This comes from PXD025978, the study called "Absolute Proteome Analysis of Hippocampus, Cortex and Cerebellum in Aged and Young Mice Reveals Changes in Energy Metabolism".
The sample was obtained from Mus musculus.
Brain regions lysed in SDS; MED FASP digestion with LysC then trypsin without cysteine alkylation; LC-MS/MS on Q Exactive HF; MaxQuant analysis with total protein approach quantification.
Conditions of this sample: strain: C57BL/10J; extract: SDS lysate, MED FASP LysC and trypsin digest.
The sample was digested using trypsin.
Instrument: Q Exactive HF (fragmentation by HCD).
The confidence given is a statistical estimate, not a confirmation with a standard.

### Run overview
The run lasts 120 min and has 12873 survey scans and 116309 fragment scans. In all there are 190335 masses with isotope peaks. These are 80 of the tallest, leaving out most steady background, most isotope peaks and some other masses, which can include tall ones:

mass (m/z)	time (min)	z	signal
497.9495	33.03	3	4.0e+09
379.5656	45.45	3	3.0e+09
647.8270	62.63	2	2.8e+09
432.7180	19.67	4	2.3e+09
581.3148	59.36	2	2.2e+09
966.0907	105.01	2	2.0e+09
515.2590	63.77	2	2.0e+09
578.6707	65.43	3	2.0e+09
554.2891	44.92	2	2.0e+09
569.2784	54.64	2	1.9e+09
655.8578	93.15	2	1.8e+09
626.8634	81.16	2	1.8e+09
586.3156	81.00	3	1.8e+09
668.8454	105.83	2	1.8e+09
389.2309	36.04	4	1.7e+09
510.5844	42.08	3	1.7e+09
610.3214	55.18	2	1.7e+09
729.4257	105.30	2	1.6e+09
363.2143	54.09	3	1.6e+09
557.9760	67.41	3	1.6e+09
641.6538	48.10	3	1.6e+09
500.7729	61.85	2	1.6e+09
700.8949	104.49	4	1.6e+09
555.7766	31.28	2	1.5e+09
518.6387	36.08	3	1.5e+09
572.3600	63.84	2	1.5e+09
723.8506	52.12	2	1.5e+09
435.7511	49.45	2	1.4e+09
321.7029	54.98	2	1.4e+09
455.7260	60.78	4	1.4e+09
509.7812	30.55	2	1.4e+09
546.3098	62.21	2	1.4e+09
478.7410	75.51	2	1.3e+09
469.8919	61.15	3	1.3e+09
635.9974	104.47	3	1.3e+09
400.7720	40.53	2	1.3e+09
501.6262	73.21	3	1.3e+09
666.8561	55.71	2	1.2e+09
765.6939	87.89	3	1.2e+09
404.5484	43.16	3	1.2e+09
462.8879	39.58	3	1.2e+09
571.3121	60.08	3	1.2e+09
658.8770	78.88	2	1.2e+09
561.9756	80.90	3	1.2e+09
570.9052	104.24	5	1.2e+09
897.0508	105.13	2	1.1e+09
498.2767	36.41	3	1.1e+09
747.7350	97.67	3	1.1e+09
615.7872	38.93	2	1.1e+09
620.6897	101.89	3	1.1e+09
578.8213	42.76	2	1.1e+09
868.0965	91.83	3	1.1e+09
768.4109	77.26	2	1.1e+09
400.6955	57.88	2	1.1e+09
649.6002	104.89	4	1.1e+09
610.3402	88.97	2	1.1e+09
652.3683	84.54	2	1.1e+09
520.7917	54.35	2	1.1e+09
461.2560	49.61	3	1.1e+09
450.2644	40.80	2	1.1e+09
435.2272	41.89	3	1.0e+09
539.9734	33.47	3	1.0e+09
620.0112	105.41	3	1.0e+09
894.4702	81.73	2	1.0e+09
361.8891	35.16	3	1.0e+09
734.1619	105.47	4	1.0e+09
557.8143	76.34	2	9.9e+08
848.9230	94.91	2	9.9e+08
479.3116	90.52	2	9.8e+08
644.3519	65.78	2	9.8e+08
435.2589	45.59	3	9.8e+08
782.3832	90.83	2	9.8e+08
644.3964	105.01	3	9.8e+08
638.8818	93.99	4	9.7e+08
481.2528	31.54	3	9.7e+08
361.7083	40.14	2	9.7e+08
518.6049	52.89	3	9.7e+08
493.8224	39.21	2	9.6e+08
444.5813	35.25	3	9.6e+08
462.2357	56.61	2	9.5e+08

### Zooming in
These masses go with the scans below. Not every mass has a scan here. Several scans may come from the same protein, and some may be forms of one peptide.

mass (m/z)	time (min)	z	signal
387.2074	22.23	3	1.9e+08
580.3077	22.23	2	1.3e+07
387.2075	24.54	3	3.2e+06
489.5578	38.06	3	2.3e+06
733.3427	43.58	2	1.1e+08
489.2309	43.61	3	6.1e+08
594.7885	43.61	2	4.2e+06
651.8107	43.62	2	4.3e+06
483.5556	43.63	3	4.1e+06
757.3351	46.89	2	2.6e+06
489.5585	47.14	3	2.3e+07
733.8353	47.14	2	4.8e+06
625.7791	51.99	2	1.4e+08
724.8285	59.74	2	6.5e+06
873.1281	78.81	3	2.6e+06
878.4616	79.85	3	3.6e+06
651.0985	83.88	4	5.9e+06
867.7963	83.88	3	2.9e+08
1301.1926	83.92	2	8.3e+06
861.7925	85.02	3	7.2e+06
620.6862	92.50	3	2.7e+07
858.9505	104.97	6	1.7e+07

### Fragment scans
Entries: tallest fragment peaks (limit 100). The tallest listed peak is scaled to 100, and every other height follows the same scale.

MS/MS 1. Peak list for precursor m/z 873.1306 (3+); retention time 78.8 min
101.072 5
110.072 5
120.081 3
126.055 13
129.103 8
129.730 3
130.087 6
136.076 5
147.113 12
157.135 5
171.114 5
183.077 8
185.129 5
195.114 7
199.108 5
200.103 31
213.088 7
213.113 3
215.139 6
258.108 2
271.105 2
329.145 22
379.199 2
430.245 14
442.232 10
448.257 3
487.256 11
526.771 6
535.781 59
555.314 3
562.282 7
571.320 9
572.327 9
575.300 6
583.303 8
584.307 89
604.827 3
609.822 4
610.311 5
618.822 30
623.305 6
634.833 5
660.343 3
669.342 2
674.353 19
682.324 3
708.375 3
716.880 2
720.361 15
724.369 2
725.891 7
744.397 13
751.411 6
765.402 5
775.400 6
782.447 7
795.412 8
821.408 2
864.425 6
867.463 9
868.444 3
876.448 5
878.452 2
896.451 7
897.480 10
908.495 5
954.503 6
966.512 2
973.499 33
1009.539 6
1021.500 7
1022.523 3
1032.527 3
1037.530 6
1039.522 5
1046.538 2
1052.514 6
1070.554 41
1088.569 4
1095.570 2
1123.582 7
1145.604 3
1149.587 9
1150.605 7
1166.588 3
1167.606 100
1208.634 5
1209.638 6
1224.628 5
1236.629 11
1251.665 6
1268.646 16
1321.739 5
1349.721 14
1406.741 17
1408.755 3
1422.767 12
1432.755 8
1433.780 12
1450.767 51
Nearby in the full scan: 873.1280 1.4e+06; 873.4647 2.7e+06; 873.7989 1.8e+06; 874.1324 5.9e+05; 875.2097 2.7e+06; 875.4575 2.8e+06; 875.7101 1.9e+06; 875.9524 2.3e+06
Fragment ions:
147.113 y1 +K
448.257 y3 +W[Oxidation]V
674.353 y5 +PE
775.400 y6 +T
876.448 y7 +T
973.499 y8 +P
487.256 y8++
1070.554 y9 +P
535.781 y9++
1167.606 y10 +P
584.307 y10++
1268.646 y11 +T
634.833 y11++
1088.569 y20++
1209.638 y22++ +EI
200.103 b2 +AQ
329.145 b3 +E
442.232 b4 +I
555.314 b5 +L
782.447 b7 +AR
897.480 b8 +D
954.503 b9 +G
583.303 b11++ +PN
1236.629 b12 +A
618.822 b12++
1349.721 b13 +L
1450.767 b14 +T
725.891 b14++
129.103 y1-H2O
130.087 y1-NH3
430.245 y3-H2O
379.199 y6-H2O++
526.771 y9-H2O++
1149.587 y10-H2O
575.300 y10-H2O++
183.077 b2-NH3
609.822 b12-H2O++
610.311 b12-NH3++
1432.755 b14-H2O
716.880 b14-H2O++
765.402 b15-H2O++
1208.634 a12
1422.767 a14
157.135 int(LA-CO)
171.114 int(TP-CO)
185.129 int(LA)
195.114 int(PP)
199.108 int(TP)
215.139 int(LT)
258.108 int(QE)
623.305 int(PPTTPE)
101.072 Imm-Q
Call: AQEILARDGPNALTPPPTTPEW[Oxidation]VK
Confidence: 70%

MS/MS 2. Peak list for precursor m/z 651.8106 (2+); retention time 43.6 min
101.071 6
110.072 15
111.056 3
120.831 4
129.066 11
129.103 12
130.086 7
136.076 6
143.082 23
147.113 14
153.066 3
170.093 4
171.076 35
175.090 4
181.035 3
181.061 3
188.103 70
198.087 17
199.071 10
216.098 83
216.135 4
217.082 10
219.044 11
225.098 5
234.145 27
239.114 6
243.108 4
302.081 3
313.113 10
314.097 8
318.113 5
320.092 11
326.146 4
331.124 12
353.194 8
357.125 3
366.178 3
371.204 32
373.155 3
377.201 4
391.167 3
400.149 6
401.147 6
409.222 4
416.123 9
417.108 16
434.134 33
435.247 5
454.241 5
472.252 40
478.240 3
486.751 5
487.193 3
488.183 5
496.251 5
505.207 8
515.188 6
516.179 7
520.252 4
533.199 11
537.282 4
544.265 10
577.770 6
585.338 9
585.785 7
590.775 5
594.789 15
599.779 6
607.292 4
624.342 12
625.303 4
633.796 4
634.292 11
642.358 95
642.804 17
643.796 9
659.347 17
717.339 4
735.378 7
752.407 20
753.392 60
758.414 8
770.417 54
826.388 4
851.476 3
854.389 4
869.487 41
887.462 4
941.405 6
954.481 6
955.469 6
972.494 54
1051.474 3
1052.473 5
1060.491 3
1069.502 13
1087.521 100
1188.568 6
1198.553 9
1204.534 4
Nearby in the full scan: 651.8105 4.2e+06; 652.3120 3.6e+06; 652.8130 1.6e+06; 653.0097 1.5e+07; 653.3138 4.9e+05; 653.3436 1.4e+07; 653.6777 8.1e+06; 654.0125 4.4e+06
Fragment ions:
147.113 y1 +K
234.145 y2 +S
371.204 y3 +H
472.252 y4 +T
585.338 y5 +L
642.358 y6 +G
770.417 y7 +Q
869.487 y8 +V
435.247 y8++
972.494 y9 +C
486.751 y9++
1087.521 y10 +D
544.265 y10++
1188.568 y11 +T
594.789 y11++
216.098 b2 +NT
331.124 b3 +D
434.134 b4 +C
533.199 b5 +V
129.103 y1-H2O
130.086 y1-NH3
216.135 y2-H2O
353.194 y3-H2O
454.241 y4-H2O
624.342 y6-H2O
752.407 y7-H2O
753.392 y7-NH3
377.201 y7-NH3++
851.476 y8-H2O
954.481 y9-H2O
955.469 y9-NH3
478.240 y9-NH3++
1069.502 y10-H2O
585.785 y11-H2O++
198.087 b2-H2O
199.071 b2-NH3
313.113 b3-H2O
314.097 b3-NH3
416.123 b4-H2O
417.108 b4-NH3
515.188 b5-H2O
516.179 b5-NH3
1051.474 b10-H2O
188.103 a2
505.207 a5
642.804 p-H2O++
217.082 int(TD)
219.044 int(DC)
225.098 int(HS)
239.114 int(TH)
302.081 int(TDC-H2O)
318.113 int(DCV)
320.092 int(TDC)
326.146 int(THS)
409.222 int(GLTH)
101.071 Imm-Q
110.072 Imm-H
Call: NTDCVQGLTHSK
Confidence: 99%

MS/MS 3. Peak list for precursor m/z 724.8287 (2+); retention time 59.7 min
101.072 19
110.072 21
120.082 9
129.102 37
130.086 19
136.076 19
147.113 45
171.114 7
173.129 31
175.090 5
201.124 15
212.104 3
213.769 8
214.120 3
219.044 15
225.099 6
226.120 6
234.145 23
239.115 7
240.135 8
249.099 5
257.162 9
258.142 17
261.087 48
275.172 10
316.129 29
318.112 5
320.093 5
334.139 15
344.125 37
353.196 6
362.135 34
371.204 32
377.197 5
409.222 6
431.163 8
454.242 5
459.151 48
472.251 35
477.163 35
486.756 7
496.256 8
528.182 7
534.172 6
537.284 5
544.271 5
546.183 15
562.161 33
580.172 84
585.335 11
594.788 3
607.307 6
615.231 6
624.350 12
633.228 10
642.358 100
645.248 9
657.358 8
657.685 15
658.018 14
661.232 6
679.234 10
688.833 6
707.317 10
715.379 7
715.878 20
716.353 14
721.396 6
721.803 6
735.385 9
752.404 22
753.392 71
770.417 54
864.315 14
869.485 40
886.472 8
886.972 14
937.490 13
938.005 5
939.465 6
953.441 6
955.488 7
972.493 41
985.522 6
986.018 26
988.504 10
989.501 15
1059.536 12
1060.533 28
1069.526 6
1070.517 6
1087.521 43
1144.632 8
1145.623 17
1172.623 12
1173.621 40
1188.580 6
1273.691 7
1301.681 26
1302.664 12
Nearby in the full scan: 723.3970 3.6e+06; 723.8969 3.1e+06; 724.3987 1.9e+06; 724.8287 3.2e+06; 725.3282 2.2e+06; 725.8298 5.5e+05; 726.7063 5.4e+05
Against scan 2, this peptide measures about 146.04 Da heavier. Shared peaks include that scan's y5, y6, y7, y8, y9, y10, y11 and y11++. Shifted by that mass: that scan's b2 to 362.135 (b3 here), b3 to 477.163 (b4 here), b4 to 580.172 (b5 here), b5 to 679.234 (b6 here).
Fragment ions:
147.113 y1 +K
234.145 y2 +S
371.204 y3 +H
472.251 y4 +T
585.335 y5 +L
642.358 y6 +G
770.417 y7 +Q
869.485 y8 +V
972.493 y9 +C
1087.521 y10 +D
1188.580 y11 +T
594.788 y11++
261.087 b2 +YN[Ammonia-loss]
362.135 b3 +T
477.163 b4 +D
580.172 b5 +C
679.234 b6 +V
864.315 b8 +QG
129.102 y1-H2O
130.086 y1-NH3
353.196 y3-H2O
454.242 y4-H2O
624.350 y6-H2O
752.404 y7-H2O
753.392 y7-NH3
377.197 y7-NH3++
344.125 b3-H2O
459.151 b4-H2O
562.161 b5-H2O
661.232 b6-H2O
334.139 a3
171.114 int(GL)
219.044 int(DC)
225.099 int(HS)
239.115 int(TH)
318.112 int(DCV)
320.093 int(TDC)
409.222 int(GLTH)
101.072 Imm-Q
110.072 Imm-H
136.076 Imm-Y
Call: YN[Ammonia-loss]TDCVQGLTHSK
Confidence: 75%

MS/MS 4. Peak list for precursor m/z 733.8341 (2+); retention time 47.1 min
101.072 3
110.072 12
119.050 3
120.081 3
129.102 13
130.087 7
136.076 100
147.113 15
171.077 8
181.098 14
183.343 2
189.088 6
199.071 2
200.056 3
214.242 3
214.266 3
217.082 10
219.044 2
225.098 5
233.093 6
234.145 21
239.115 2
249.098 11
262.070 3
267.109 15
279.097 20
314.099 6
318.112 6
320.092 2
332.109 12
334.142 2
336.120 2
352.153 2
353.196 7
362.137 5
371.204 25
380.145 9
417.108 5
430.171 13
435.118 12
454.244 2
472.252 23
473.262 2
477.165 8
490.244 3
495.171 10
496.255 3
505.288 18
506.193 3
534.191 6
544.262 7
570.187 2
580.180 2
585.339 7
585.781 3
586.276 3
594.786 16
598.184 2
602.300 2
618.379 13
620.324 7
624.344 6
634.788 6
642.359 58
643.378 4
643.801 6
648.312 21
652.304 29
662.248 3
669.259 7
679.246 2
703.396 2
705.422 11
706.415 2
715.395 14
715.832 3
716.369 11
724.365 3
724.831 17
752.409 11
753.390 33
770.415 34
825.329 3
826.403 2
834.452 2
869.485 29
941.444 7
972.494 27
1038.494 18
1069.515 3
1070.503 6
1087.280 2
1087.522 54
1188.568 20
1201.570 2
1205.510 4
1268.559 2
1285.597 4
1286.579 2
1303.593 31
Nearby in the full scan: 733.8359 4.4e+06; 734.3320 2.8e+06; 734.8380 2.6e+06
Compared with scan 2, this peptide measures about 164.05 Da heavier. The peaks in common include that scan's y6, y7, y8, y9, y10, y10++, y11 and y11++. Shifted by that mass: scan 2's b2 to 380.145 (b3 here), b3 to 495.171 (b4 here), b4 to 598.184 (b5 here).
Fragment ions:
147.113 y1 +K
234.145 y2 +S
371.204 y3 +H
472.252 y4 +T
585.339 y5 +L
642.359 y6 +G
770.415 y7 +Q
869.485 y8 +V
972.494 y9 +C
1087.522 y10 +D
544.262 y10++
1188.568 y11 +T
594.786 y11++
1303.593 y12 +N[Deamidated]
652.304 y12++
279.097 b2 +YN[Deamidated]
380.145 b3 +T
495.171 b4 +D
598.184 b5 +C
129.102 y1-H2O
130.087 y1-NH3
353.196 y3-H2O
454.244 y4-H2O
624.344 y6-H2O
752.409 y7-H2O
753.390 y7-NH3
1069.515 y10-H2O
1070.503 y10-NH3
585.781 y11-H2O++
586.276 y11-NH3++
1285.597 y12-H2O
1286.579 y12-NH3
262.070 b2-NH3
362.137 b3-H2O
477.165 b4-H2O
679.246 b6-H2O
352.153 a3
570.187 a5
724.831 p-H2O++
189.088 int(N[Deamidated]T-CO)
199.071 int(N[Deamidated]T-H2O)
217.082 int(N[Deamidated]T)
219.044 int(DC)
225.098 int(HS)
239.115 int(TH)
314.099 int(N[Deamidated]TD-H2O)
318.112 int(DCV)
320.092 int(TDC)
332.109 int(N[Deamidated]TD)
435.118 int(N[Deamidated]TDC)
101.072 Imm-Q
110.072 Imm-H
136.076 Imm-Y
Call: YN[Deamidated]TDCVQGLTHSK
Confidence: 99%

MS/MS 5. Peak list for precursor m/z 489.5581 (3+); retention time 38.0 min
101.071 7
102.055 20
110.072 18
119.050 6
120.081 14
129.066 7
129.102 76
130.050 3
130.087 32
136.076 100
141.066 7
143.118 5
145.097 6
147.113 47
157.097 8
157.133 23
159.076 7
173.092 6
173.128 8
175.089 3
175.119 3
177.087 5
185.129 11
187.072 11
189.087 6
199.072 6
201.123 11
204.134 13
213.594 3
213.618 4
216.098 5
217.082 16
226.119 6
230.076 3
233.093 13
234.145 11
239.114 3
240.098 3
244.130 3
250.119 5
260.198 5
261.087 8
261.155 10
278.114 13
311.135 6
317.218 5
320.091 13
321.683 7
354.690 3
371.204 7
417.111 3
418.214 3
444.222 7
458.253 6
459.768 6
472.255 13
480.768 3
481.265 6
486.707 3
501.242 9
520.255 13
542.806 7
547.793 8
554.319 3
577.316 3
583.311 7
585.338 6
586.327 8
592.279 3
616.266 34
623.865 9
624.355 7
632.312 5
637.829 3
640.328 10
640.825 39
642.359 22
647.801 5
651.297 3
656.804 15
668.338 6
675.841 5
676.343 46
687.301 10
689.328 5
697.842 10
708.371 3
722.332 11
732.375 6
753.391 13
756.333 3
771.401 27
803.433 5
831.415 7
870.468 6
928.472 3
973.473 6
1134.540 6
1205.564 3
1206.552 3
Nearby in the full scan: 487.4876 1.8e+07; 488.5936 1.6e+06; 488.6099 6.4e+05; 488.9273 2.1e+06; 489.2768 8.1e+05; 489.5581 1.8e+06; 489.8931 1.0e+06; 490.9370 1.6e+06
The same neutral mass as scan 4, in a different charge state, but 9 min earlier. A modification may sit on another residue here, which would move the fragments between the two sites. Recurring here: that scan's y1, y2, y3, y4, y5 and y6.
Fragment ions:
147.113 y1 +K
234.145 y2 +S
371.204 y3 +H
472.255 y4 +T
585.338 y5 +L
642.359 y6 +G
321.683 y6++
771.401 y7 +Q[Deamidated]
870.468 y8 +V
973.473 y9 +C
278.114 b2 +YN
129.102 y1-H2O
130.087 y1-NH3
753.391 y7-H2O
261.087 b2-NH3
250.119 a2
320.091 int(TDC)
110.072 Imm-H
136.076 Imm-Y
Call: YNTDCVQ[Deamidated]GLTHSK
Confidence: 99%

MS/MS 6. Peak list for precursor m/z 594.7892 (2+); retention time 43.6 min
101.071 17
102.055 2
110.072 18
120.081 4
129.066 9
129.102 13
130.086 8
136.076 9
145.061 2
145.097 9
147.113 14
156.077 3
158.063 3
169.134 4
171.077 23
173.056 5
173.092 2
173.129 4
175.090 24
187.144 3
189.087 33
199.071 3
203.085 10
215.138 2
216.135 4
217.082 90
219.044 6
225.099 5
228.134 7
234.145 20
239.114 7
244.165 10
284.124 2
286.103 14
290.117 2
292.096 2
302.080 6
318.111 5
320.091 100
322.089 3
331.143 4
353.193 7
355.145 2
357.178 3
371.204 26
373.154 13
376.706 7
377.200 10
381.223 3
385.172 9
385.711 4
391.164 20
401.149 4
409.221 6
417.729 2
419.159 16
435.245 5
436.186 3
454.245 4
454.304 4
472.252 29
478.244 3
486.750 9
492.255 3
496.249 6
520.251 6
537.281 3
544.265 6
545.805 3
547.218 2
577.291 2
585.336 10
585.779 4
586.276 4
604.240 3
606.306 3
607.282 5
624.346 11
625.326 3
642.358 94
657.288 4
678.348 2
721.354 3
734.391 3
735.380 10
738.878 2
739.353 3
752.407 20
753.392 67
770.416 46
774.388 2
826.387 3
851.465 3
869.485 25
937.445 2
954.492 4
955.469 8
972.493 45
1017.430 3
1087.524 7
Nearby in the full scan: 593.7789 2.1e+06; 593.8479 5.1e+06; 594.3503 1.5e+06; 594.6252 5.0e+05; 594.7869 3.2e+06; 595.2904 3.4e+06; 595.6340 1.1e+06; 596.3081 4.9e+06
Against scan 2, the neutral mass is about 114.04 Da lighter. The two peak together, so the shorter may have broken off the longer in the ion source. Recurring here: scan 2's y6, y7, y8, y8++, y9, y9++, y10 and y10++. Moved by the same mass: that scan's b3 to 217.082 (b2 here), b4 to 320.091 (b3 here), b5 to 419.159 (b4 here).
Fragment ions:
147.113 y1 +K
234.145 y2 +S
371.204 y3 +H
472.252 y4 +T
585.336 y5 +L
642.358 y6 +G
770.416 y7 +Q
385.711 y7++
869.485 y8 +V
435.245 y8++
972.493 y9 +C
486.750 y9++
1087.524 y10 +D
544.265 y10++
217.082 b2 +TD
320.091 b3 +C
419.159 b4 +V
547.218 b5 +Q
604.240 b6 +G
129.102 y1-H2O
130.086 y1-NH3
216.135 y2-H2O
353.193 y3-H2O
454.245 y4-H2O
624.346 y6-H2O
625.326 y6-NH3
752.407 y7-H2O
753.392 y7-NH3
376.706 y7-H2O++
377.200 y7-NH3++
955.469 y9-NH3
199.071 b2-H2O
302.080 b3-H2O
401.149 b4-H2O
189.087 a2
292.096 a3
391.164 a4
585.779 p-H2O++
586.276 p-NH3++
175.090 int(CV-CO)
187.144 int(LT-CO)
203.085 int(CV)
215.138 int(LT)
219.044 int(DC)
225.099 int(HS)
228.134 int(VQ)
239.114 int(TH)
318.111 int(DCV)
331.143 int(CVQ)
409.221 int(GLTH)
101.071 Imm-Q
110.072 Imm-H
Call: TDCVQGLTHSK
Confidence: 99%

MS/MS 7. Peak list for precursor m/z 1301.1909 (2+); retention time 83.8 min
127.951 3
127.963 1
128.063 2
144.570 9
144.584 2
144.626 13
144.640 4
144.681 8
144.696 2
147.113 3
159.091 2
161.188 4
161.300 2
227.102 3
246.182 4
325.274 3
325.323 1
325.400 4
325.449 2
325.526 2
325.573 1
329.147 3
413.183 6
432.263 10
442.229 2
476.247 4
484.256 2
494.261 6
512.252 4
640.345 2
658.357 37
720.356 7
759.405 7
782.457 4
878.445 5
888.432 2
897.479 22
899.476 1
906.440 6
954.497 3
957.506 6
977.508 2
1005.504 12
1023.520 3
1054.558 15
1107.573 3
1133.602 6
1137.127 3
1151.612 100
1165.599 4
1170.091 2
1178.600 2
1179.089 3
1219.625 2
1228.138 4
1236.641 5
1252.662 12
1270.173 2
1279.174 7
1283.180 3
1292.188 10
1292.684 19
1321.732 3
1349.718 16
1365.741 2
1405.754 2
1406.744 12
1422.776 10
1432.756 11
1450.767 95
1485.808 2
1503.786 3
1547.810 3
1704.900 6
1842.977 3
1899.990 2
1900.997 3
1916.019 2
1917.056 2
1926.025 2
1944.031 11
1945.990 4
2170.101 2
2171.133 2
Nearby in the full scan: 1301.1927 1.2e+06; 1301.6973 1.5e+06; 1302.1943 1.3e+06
Fragment ions:
147.113 y1 +K
246.182 y2 +V
432.263 y3 +W
658.357 y5 +PE
759.405 y6 +T
957.506 y8 +PT
1054.558 y9 +P
1151.612 y10 +P
1252.662 y11 +T
1365.741 y12 +L
1704.900 y16
1137.127 y21++
329.147 b3 +AQE
442.229 b4 +I
782.457 b7 +LAR
897.479 b8 +D
954.497 b9 +G
1165.599 b11 +PN
1236.641 b12 +A
1349.718 b13 +L
1450.767 b14 +T
1547.810 b15 +P
1842.977 b18 +PPT
1944.031 b19 +T
2170.101 b21 +PE
1178.600 b22++ +W
1228.138 b23++ +V
640.345 y5-H2O
1133.602 y10-H2O
1432.756 b14-H2O
1926.025 b19-H2O
1170.091 b22-NH3++
1321.732 a13
1422.776 a14
1916.019 a19
1292.188 p-H2O++
1292.684 p-NH3++
227.102 int(PE)
413.183 int(PEW)
494.261 int(PPPTT)
512.252 int(PEWV)
159.091 Imm-W
Call: AQEILARDGPNALTPPPTTPEWVK
Confidence: 99%

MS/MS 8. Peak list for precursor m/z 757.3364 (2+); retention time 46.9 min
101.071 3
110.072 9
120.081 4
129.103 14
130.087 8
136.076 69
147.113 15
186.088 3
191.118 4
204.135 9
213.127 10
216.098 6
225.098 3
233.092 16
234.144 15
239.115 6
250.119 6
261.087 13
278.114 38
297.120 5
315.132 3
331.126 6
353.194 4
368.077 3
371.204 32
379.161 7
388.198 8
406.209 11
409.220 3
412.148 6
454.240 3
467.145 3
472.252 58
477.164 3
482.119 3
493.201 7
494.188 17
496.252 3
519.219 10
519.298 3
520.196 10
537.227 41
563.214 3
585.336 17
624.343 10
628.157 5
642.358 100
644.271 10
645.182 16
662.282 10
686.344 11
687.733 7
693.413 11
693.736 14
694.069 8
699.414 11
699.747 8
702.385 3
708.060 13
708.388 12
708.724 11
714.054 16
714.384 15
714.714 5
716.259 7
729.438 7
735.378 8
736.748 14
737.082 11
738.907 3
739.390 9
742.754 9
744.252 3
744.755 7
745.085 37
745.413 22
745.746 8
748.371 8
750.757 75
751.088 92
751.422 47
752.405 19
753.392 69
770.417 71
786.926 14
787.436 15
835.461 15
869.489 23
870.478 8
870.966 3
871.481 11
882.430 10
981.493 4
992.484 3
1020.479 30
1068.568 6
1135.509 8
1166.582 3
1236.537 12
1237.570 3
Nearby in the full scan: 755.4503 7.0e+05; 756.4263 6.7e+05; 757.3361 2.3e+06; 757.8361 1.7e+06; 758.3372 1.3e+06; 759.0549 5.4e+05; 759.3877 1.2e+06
Against scan 4, the neutral mass is about 47.00 Da heavier. Recurring here: that scan's y1, y2, y3, y4, y5, y6, y7 and y8. Shifted by that mass: that scan's b5 to 645.182.
Fragment ions:
147.113 y1 +K
234.144 y2 +S
371.204 y3 +H
472.252 y4 +T
585.336 y5 +L
642.358 y6 +G
770.417 y7 +Q
869.489 y8 +V
1020.479 y9 +C[Trioxidation]
1135.509 y10 +D
278.114 b2 +YN
379.161 b3 +T
494.188 b4 +D
645.182 b5 +C[Trioxidation]
744.252 b6 +V
129.103 y1-H2O
130.087 y1-NH3
353.194 y3-H2O
454.240 y4-H2O
624.343 y6-H2O
752.405 y7-H2O
753.392 y7-NH3
261.087 b2-NH3
477.164 b4-NH3
628.157 b5-NH3
250.119 a2
716.259 a6
186.088 int(QG)
216.098 int(NT)
225.098 int(HS)
239.115 int(TH)
331.126 int(NTD)
368.077 int(TDC[Trioxidation])
409.220 int(GLTH)
467.145 int(TDC[Trioxidation]V)
482.119 int(NTDC[Trioxidation])
101.071 Imm-Q
110.072 Imm-H
136.076 Imm-Y
Call: YNTDC[Trioxidation]VQGLTHSK
Confidence: 90%

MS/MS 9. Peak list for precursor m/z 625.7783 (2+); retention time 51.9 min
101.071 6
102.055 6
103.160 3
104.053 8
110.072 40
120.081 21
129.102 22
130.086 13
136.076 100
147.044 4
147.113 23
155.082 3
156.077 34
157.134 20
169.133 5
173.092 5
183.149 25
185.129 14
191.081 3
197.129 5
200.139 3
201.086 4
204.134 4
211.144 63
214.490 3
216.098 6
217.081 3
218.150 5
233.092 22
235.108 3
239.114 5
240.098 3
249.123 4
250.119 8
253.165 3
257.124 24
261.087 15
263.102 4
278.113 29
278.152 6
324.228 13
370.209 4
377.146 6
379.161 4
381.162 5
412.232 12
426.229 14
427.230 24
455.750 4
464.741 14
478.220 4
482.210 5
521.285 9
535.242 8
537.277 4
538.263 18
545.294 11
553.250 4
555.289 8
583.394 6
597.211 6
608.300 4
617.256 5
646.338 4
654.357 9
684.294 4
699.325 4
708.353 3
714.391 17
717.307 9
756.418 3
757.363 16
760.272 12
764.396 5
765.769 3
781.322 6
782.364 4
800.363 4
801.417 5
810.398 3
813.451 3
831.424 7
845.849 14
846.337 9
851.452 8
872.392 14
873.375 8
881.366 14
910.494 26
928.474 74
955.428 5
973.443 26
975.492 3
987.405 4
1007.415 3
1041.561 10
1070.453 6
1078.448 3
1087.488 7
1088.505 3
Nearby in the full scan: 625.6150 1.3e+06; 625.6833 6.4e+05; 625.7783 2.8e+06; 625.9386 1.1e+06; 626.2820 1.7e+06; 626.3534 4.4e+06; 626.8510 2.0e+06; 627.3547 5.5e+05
Relative to scan 5, the neutral mass is about 216.11 Da lighter. The peaks in common include scan 5's b2. Shifted by that mass: scan 5's y7 to 555.289 (y5 here), y8 to 654.357 (y6 here), y9 to 757.363 (y7 here).
Fragment ions:
156.077 y1 +H
257.124 y2 +T
370.209 y3 +L
427.230 y4 +G
555.289 y5 +Q
278.152 y5++
654.357 y6 +V
757.363 y7 +C
872.392 y8 +D
973.443 y9 +T
1087.488 y10 +N
278.113 b2 +YN
379.161 b3 +T
239.114 y2-H2O
537.277 y5-H2O
538.263 y5-NH3
955.428 y9-H2O
478.220 y9-H2O++
1070.453 y10-NH3
535.242 y10-H2O++
261.087 b2-NH3
1078.448 b10-NH3
250.119 a2
101.071 Imm-Q
110.072 Imm-H
136.076 Imm-Y
Call: YNTDCVQGLTH
Confidence: 99%

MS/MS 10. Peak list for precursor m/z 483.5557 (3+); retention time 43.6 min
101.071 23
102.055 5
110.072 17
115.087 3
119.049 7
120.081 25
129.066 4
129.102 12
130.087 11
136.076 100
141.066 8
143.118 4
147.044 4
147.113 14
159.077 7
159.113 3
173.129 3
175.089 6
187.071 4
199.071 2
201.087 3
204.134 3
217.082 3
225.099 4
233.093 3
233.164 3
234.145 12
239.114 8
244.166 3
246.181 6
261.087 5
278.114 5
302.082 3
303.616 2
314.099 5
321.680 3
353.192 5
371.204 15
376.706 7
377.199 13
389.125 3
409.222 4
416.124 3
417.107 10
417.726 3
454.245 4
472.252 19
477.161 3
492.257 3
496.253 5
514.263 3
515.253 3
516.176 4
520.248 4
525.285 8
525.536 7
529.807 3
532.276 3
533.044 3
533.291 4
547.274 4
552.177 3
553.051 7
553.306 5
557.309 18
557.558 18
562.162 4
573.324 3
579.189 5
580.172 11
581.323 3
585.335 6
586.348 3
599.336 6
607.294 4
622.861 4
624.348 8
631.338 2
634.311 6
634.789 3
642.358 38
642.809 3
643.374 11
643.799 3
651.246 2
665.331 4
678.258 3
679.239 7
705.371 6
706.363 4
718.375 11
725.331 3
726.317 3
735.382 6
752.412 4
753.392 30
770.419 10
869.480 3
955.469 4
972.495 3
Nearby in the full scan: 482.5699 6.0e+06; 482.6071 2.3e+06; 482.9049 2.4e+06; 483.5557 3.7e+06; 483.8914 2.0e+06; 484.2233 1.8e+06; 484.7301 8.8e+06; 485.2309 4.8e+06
Fragment ions:
147.113 y1 +K
234.145 y2 +S
371.204 y3 +H
472.252 y4 +T
585.335 y5 +L
642.358 y6 +G
321.680 y6++
770.419 y7 +Q
869.480 y8 +V
972.495 y9 +C
261.087 b2 +YN[Ammonia-loss]
477.161 b4 +TD
580.172 b5 +C
679.239 b6 +V
129.102 y1-H2O
130.087 y1-NH3
353.192 y3-H2O
454.245 y4-H2O
624.348 y6-H2O
752.412 y7-H2O
753.392 y7-NH3
376.706 y7-H2O++
377.199 y7-NH3++
955.469 y9-NH3
634.789 y12-NH3++
562.162 b5-H2O
233.093 a2
552.177 a5
651.246 a6
199.071 int(N[Ammonia-loss]T)
217.082 int(TD)
225.099 int(HS)
239.114 int(TH)
314.099 int(N[Ammonia-loss]TD)
409.222 int(GLTH)
417.107 int(N[Ammonia-loss]TDC)
101.071 Imm-Q
110.072 Imm-H
136.076 Imm-Y
Call: YN[Ammonia-loss]TDCVQGLTHSK
Confidence: 45%

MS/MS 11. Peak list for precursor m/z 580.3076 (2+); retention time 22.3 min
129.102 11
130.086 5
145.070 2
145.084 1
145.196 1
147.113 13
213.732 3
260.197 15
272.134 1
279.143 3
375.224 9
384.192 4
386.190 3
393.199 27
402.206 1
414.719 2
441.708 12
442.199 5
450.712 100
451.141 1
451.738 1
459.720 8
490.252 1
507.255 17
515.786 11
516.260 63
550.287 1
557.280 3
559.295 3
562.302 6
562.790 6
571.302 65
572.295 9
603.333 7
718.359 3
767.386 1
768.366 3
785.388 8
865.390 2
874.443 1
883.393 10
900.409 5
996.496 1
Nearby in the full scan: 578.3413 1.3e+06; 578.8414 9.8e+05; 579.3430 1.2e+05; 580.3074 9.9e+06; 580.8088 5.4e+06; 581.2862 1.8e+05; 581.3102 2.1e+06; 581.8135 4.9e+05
Fragment ions:
147.113 y1 +K
260.197 y2 +L
375.224 y3 +D
490.252 y4 +D
603.333 y5 +L
718.359 y6 +D
515.786 y8++ +RR
557.280 b4
279.143 b4++
785.388 b6 +LD
393.199 b6++
900.409 b7 +D
450.712 b7++
507.255 b8++ +L
129.102 y1-H2O
130.086 y1-NH3
767.386 b6-H2O
768.366 b6-NH3
384.192 b6-H2O++
883.393 b7-NH3
441.708 b7-H2O++
442.199 b7-NH3++
571.302 p-H2O++
272.134 int(RD)
Call: ERRDLDDLK
Confidence: 99%

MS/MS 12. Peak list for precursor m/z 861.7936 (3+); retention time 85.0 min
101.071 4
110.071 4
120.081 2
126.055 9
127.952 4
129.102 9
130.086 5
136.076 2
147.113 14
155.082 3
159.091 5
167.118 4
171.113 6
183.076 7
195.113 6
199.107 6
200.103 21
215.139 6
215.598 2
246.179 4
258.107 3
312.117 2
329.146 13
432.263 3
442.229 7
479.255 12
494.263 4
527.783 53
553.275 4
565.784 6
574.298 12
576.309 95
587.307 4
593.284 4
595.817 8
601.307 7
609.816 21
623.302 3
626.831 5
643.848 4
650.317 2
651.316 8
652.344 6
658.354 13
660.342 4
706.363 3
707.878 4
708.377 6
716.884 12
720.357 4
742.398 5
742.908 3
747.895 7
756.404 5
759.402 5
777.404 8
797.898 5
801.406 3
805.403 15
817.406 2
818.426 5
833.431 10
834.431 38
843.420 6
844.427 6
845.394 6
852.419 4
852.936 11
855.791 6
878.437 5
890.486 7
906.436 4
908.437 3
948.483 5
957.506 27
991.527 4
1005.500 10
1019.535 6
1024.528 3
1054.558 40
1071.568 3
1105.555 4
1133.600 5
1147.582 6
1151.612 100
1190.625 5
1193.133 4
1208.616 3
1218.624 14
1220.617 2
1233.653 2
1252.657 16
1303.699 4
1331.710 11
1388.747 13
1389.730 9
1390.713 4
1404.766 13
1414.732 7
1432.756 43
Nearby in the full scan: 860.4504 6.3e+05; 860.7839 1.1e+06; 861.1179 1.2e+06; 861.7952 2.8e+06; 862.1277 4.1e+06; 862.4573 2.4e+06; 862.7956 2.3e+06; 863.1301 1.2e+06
Compared with scan 7, the neutral mass is about 18.01 Da lighter. Recurring here: that scan's y2, y3, y5, y6, y8, y9, y10 and y11. Moved by the same mass: scan 7's b11 to 1147.582, b12 to 1218.624, b13 to 1331.710, b14 to 1432.756.
Fragment ions:
147.113 y1 +K
246.179 y2 +V
432.263 y3 +W
658.354 y5 +PE
759.402 y6 +T
957.506 y8 +PT
479.255 y8++
1054.558 y9 +P
527.783 y9++
1151.612 y10 +P
576.309 y10++
1252.657 y11 +T
626.831 y11++
1071.568 y20++
200.103 b2 +AQ
329.146 b3 +E
442.229 b4 +I
1147.582 b11
574.298 b11++
1218.624 b12 +A
609.816 b12++
1331.710 b13 +L
1432.756 b14 +T
716.884 b14++
129.102 y1-H2O
130.086 y1-NH3
843.420 y7-NH3
1133.600 y10-H2O
183.076 b2-NH3
312.117 b3-NH3
565.784 b11-NH3++
601.307 b12-NH3++
1414.732 b14-H2O
707.878 b14-H2O++
756.404 b15-H2O++
1190.625 a12
1404.766 a14
855.791 p-H2O+++
155.082 int(GP)
167.118 int(PP-CO)
171.113 int(TP-CO)
195.113 int(PP)
199.107 int(TP)
215.139 int(LT)
258.107 int(QE)
494.263 int(PPPTT)
623.302 int(PPTTPE)
101.071 Imm-Q
159.091 Imm-W
708.377 b14-H2O++ 13C
Call: AQEILARD[Dehydrated]GPNALTPPPTTPEWVK
Confidence: 80%

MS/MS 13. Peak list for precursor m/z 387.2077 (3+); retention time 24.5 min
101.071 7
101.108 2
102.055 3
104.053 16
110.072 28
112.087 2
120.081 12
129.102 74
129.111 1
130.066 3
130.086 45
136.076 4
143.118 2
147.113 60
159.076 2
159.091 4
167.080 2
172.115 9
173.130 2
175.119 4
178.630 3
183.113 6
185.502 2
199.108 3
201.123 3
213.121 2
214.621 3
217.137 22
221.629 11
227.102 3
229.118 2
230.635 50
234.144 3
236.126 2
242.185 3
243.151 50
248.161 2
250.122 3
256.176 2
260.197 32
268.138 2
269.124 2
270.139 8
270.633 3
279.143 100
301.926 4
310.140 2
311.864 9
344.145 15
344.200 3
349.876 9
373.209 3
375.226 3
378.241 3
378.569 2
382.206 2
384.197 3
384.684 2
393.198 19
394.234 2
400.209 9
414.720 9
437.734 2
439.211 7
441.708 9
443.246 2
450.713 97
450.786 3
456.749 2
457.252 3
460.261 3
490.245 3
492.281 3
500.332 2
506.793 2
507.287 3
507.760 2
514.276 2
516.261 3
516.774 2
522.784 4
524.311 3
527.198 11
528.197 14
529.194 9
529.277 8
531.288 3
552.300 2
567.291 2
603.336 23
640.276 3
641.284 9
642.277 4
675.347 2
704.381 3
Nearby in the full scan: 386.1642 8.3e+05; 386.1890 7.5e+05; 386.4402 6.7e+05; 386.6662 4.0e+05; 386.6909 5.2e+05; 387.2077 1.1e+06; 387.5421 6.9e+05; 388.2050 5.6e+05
Same neutral mass as scan 11, at another charge, but 2 min later. Recurring here: that scan's b4++, b6++, b7++, y1, y2, y3, y4 and y5.
Fragment ions:
147.113 y1 +K
260.197 y2 +L
375.226 y3 +D
490.245 y4 +D
603.336 y5 +L
437.734 y7++ +RD
221.629 b3++ +ERR
279.143 b4++ +D
393.198 b6++ +LD
450.713 b7++ +D
129.102 y1-H2O
130.086 y1-NH3
242.185 y2-H2O
268.138 b2-H2O
269.124 b2-NH3
213.121 b3-NH3++
270.139 b4-H2O++
270.633 b4-NH3++
384.197 b6-H2O++
384.684 b6-NH3++
441.708 b7-H2O++
102.055 a1
201.123 int(DL-CO)
229.118 int(DL)
344.145 int(DLD)
101.108 Imm-K
112.087 Imm-R-NH3
Call: ERRDLDDLK
Confidence: 99%

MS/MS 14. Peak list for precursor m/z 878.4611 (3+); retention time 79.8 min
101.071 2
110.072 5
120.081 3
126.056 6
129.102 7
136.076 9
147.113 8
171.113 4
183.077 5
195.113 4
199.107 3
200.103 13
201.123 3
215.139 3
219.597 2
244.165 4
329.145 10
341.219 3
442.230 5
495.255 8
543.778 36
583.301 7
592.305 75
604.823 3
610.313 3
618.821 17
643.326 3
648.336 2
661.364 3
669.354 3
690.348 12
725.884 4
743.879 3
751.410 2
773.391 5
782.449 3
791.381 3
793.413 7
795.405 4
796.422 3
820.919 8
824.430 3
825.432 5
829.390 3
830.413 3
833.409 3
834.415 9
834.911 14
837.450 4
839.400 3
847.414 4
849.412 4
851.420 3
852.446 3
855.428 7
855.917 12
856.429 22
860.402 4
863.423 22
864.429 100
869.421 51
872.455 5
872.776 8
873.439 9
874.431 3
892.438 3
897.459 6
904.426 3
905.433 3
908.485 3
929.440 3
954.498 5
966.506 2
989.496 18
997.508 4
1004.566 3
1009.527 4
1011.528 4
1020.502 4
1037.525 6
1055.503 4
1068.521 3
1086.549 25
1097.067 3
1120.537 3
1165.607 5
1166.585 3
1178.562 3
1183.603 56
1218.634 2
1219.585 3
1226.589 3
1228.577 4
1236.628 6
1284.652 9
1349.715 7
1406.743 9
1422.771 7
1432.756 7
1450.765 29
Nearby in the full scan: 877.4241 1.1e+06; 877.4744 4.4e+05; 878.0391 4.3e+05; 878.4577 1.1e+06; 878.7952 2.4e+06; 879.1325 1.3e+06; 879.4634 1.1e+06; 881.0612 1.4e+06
Against scan 7, this peptide measures about 31.99 Da heavier. The peaks in common include scan 7's b4, b7, b9, b11, b12, b13, b14 and y1. Shifted by that mass: that scan's y5 to 690.348, y8 to 989.496, y9 to 1086.549, y10 to 1183.603, y11 to 1284.652.
Fragment ions:
147.113 y1 +K
690.348 y5
892.438 y7 +TT
989.496 y8 +P
495.255 y8++
1086.549 y9 +P
543.778 y9++
1183.603 y10 +P
592.305 y10++
1284.652 y11 +T
200.103 b2 +AQ
329.145 b3 +E
442.230 b4 +I
782.449 b7 +LAR
954.498 b9 +DG
1165.607 b11 +PN
583.301 b11++
1236.628 b12 +A
618.821 b12++
1349.715 b13 +L
1450.765 b14 +T
725.884 b14++
129.102 y1-H2O
773.391 y6-H2O
874.431 y7-H2O
1166.585 y10-NH3
183.077 b2-NH3
1218.634 b12-H2O
610.313 b12-NH3++
1432.756 b14-H2O
1422.771 a14
872.455 p-H2O+++
872.776 p-NH3+++
171.113 int(TP-CO)
195.113 int(PP)
199.107 int(TP)
215.139 int(LT)
101.071 Imm-Q
Call: AQEILARDGPNALTPPPTTPEW[Dioxidation]VK
Confidence: 85%

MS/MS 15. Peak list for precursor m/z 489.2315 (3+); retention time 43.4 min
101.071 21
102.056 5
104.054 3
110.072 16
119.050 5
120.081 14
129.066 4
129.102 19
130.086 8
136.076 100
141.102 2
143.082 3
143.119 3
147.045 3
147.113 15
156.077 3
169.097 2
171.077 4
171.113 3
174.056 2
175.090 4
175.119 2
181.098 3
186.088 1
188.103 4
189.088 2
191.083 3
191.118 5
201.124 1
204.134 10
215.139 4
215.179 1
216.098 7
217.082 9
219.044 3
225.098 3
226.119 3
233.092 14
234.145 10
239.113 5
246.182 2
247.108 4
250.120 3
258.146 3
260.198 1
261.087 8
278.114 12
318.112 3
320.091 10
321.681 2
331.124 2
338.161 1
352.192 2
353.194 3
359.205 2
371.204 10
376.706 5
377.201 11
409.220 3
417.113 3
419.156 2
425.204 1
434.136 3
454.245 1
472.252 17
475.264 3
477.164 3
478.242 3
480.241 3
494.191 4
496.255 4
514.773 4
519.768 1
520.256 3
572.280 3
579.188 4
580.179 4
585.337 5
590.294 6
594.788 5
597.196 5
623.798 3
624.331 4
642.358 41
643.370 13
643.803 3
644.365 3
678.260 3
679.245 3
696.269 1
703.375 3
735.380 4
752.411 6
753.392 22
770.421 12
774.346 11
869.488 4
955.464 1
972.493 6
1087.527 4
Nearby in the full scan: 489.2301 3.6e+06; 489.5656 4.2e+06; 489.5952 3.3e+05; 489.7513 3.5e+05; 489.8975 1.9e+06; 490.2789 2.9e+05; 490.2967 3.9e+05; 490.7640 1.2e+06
Against scan 5, the neutral mass is about 0.98 Da lighter. The peaks in common include scan 5's b2, y1, y2, y3, y4, y5, y6 and y6++. Shifted by that mass: scan 5's y7 to 770.421, y8 to 869.488, y9 to 972.493.
Fragment ions:
147.113 y1 +K
234.145 y2 +S
371.204 y3 +H
472.252 y4 +T
585.337 y5 +L
642.358 y6 +G
321.681 y6++
770.421 y7 +Q
869.488 y8 +V
972.493 y9 +C
1087.527 y10 +D
594.788 y11++ +T
278.114 b2 +YN
494.191 b4 +TD
597.196 b5 +C
696.269 b6 +V
129.102 y1-H2O
130.086 y1-NH3
353.194 y3-H2O
454.245 y4-H2O
752.411 y7-H2O
753.392 y7-NH3
376.706 y7-H2O++
377.201 y7-NH3++
955.464 y9-NH3
478.242 y9-NH3++
261.087 b2-NH3
477.164 b4-NH3
579.188 b5-H2O
580.179 b5-NH3
678.260 b6-H2O
679.245 b6-NH3
250.120 a2
143.119 int(GL-CO)
171.113 int(GL)
186.088 int(QG)
188.103 int(NT-CO)
189.088 int(TD-CO)
215.139 int(LT)
216.098 int(NT)
217.082 int(TD)
219.044 int(DC)
225.098 int(HS)
239.113 int(TH)
318.112 int(DCV)
320.091 int(TDC)
331.124 int(NTD)
409.220 int(GLTH)
434.136 int(NTDC)
101.071 Imm-Q
110.072 Imm-H
136.076 Imm-Y
Call: YNTDCVQGLTHSK
Confidence: 99%

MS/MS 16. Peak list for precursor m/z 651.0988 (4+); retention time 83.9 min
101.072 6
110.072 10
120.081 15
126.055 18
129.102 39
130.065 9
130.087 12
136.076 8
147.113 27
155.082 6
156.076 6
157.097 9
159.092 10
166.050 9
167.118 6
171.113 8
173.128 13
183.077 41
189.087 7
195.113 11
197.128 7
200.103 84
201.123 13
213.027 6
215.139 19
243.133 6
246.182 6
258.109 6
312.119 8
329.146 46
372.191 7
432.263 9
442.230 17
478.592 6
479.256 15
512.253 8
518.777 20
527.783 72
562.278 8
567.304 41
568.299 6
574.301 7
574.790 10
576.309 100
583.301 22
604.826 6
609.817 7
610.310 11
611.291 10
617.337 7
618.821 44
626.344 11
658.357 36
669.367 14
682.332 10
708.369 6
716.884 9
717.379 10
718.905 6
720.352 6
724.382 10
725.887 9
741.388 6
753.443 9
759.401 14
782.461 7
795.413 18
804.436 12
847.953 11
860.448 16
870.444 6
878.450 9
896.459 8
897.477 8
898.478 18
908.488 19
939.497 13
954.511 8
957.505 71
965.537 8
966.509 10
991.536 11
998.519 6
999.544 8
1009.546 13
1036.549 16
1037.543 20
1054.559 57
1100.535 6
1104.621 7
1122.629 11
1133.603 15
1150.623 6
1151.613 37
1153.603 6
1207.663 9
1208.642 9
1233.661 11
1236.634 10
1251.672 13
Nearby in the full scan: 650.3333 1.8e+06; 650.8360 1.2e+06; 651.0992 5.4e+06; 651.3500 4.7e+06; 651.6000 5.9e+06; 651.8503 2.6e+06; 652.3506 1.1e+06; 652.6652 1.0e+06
The same neutral mass as scan 7, at another charge and at about the same time. The peaks in common include scan 7's y1, y2, y3, y5, y6, y8, y9 and y10.
Fragment ions:
147.113 y1 +K
246.182 y2 +V
432.263 y3 +W
658.357 y5 +PE
759.401 y6 +T
860.448 y7 +T
957.505 y8 +P
479.256 y8++
1054.559 y9 +P
527.783 y9++
1151.613 y10 +P
576.309 y10++
200.103 b2 +AQ
329.146 b3 +E
442.230 b4 +I
897.477 b8
583.301 b11++ +GPN
1236.634 b12 +A
618.821 b12++
725.887 b14++ +LT
129.102 y1-H2O
130.087 y1-NH3
741.388 y6-H2O
939.497 y8-H2O
1036.549 y9-H2O
518.777 y9-H2O++
1133.603 y10-H2O
567.304 y10-H2O++
183.077 b2-NH3
312.119 b3-NH3
574.301 b11-H2O++
574.790 b11-NH3++
609.817 b12-H2O++
610.310 b12-NH3++
716.884 b14-H2O++
717.379 b14-NH3++
1208.642 a12
155.082 int(GP)
167.118 int(PP-CO)
195.113 int(PP)
197.128 int(LT-H2O)
215.139 int(LT)
243.133 int(EI)
258.109 int(QE)
512.253 int(PEWV)
101.072 Imm-Q
159.092 Imm-W
Call: AQEILARDGPNALTPPPTTPEWVK
Confidence: 99%

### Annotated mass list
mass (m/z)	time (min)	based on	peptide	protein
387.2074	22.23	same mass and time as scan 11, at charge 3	ERRDLDDLK	Atp1a3
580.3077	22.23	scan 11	ERRDLDDLK	Atp1a3
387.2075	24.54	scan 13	ERRDLDDLK	Atp1a3
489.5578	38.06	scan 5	YNTDCVQ[Deamidated]GLTHSK	Atp1a3
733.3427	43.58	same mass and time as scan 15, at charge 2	YNTDCVQGLTHSK	Atp1a3
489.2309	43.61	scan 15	YNTDCVQGLTHSK	Atp1a3
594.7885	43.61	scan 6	TDCVQGLTHSK	Atp1a3
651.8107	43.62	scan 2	NTDCVQGLTHSK	Atp1a3
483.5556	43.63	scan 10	YN[Ammonia-loss]TDCVQGLTHSK (only a guess)	Atp1a3, if the peptide is right
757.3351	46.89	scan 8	YNTDC[Trioxidation]VQGLTHSK	Atp1a3
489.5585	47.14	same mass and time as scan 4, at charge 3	YN[Deamidated]TDCVQGLTHSK	Atp1a3
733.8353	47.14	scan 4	YN[Deamidated]TDCVQGLTHSK	Atp1a3
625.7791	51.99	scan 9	YNTDCVQGLTH	Atp1a3
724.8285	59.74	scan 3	YN[Ammonia-loss]TDCVQGLTHSK (uncertain)	Atp1a3, if the peptide is right
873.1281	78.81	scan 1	AQEILARDGPNALTPPPTTPEW[Oxidation]VK (uncertain)	Atp1a3, if the peptide is right
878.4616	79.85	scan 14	AQEILARDGPNALTPPPTTPEW[Dioxidation]VK	Atp1a3
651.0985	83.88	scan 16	AQEILARDGPNALTPPPTTPEWVK	Atp1a3
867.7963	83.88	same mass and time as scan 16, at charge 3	AQEILARDGPNALTPPPTTPEWVK	Atp1a3
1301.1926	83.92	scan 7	AQEILARDGPNALTPPPTTPEWVK	Atp1a3
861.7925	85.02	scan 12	AQEILARD[Dehydrated]GPNALTPPPTTPEWVK (uncertain)	Atp1a3, if the peptide is right
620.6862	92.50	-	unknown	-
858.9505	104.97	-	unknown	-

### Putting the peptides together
- Scans 2, 4, 5, 6, 7, 8, 9, 11, 13, 14, 15 and 16: 6 peptides of Sodium/potassium-transporting ATPase subunit alpha-3 (Atp1a3, Q6PIC6). These scans cover residues 18-26 and 45-81 of its 1013 residues. Scans 1, 3, 10 and 12 may belong here too.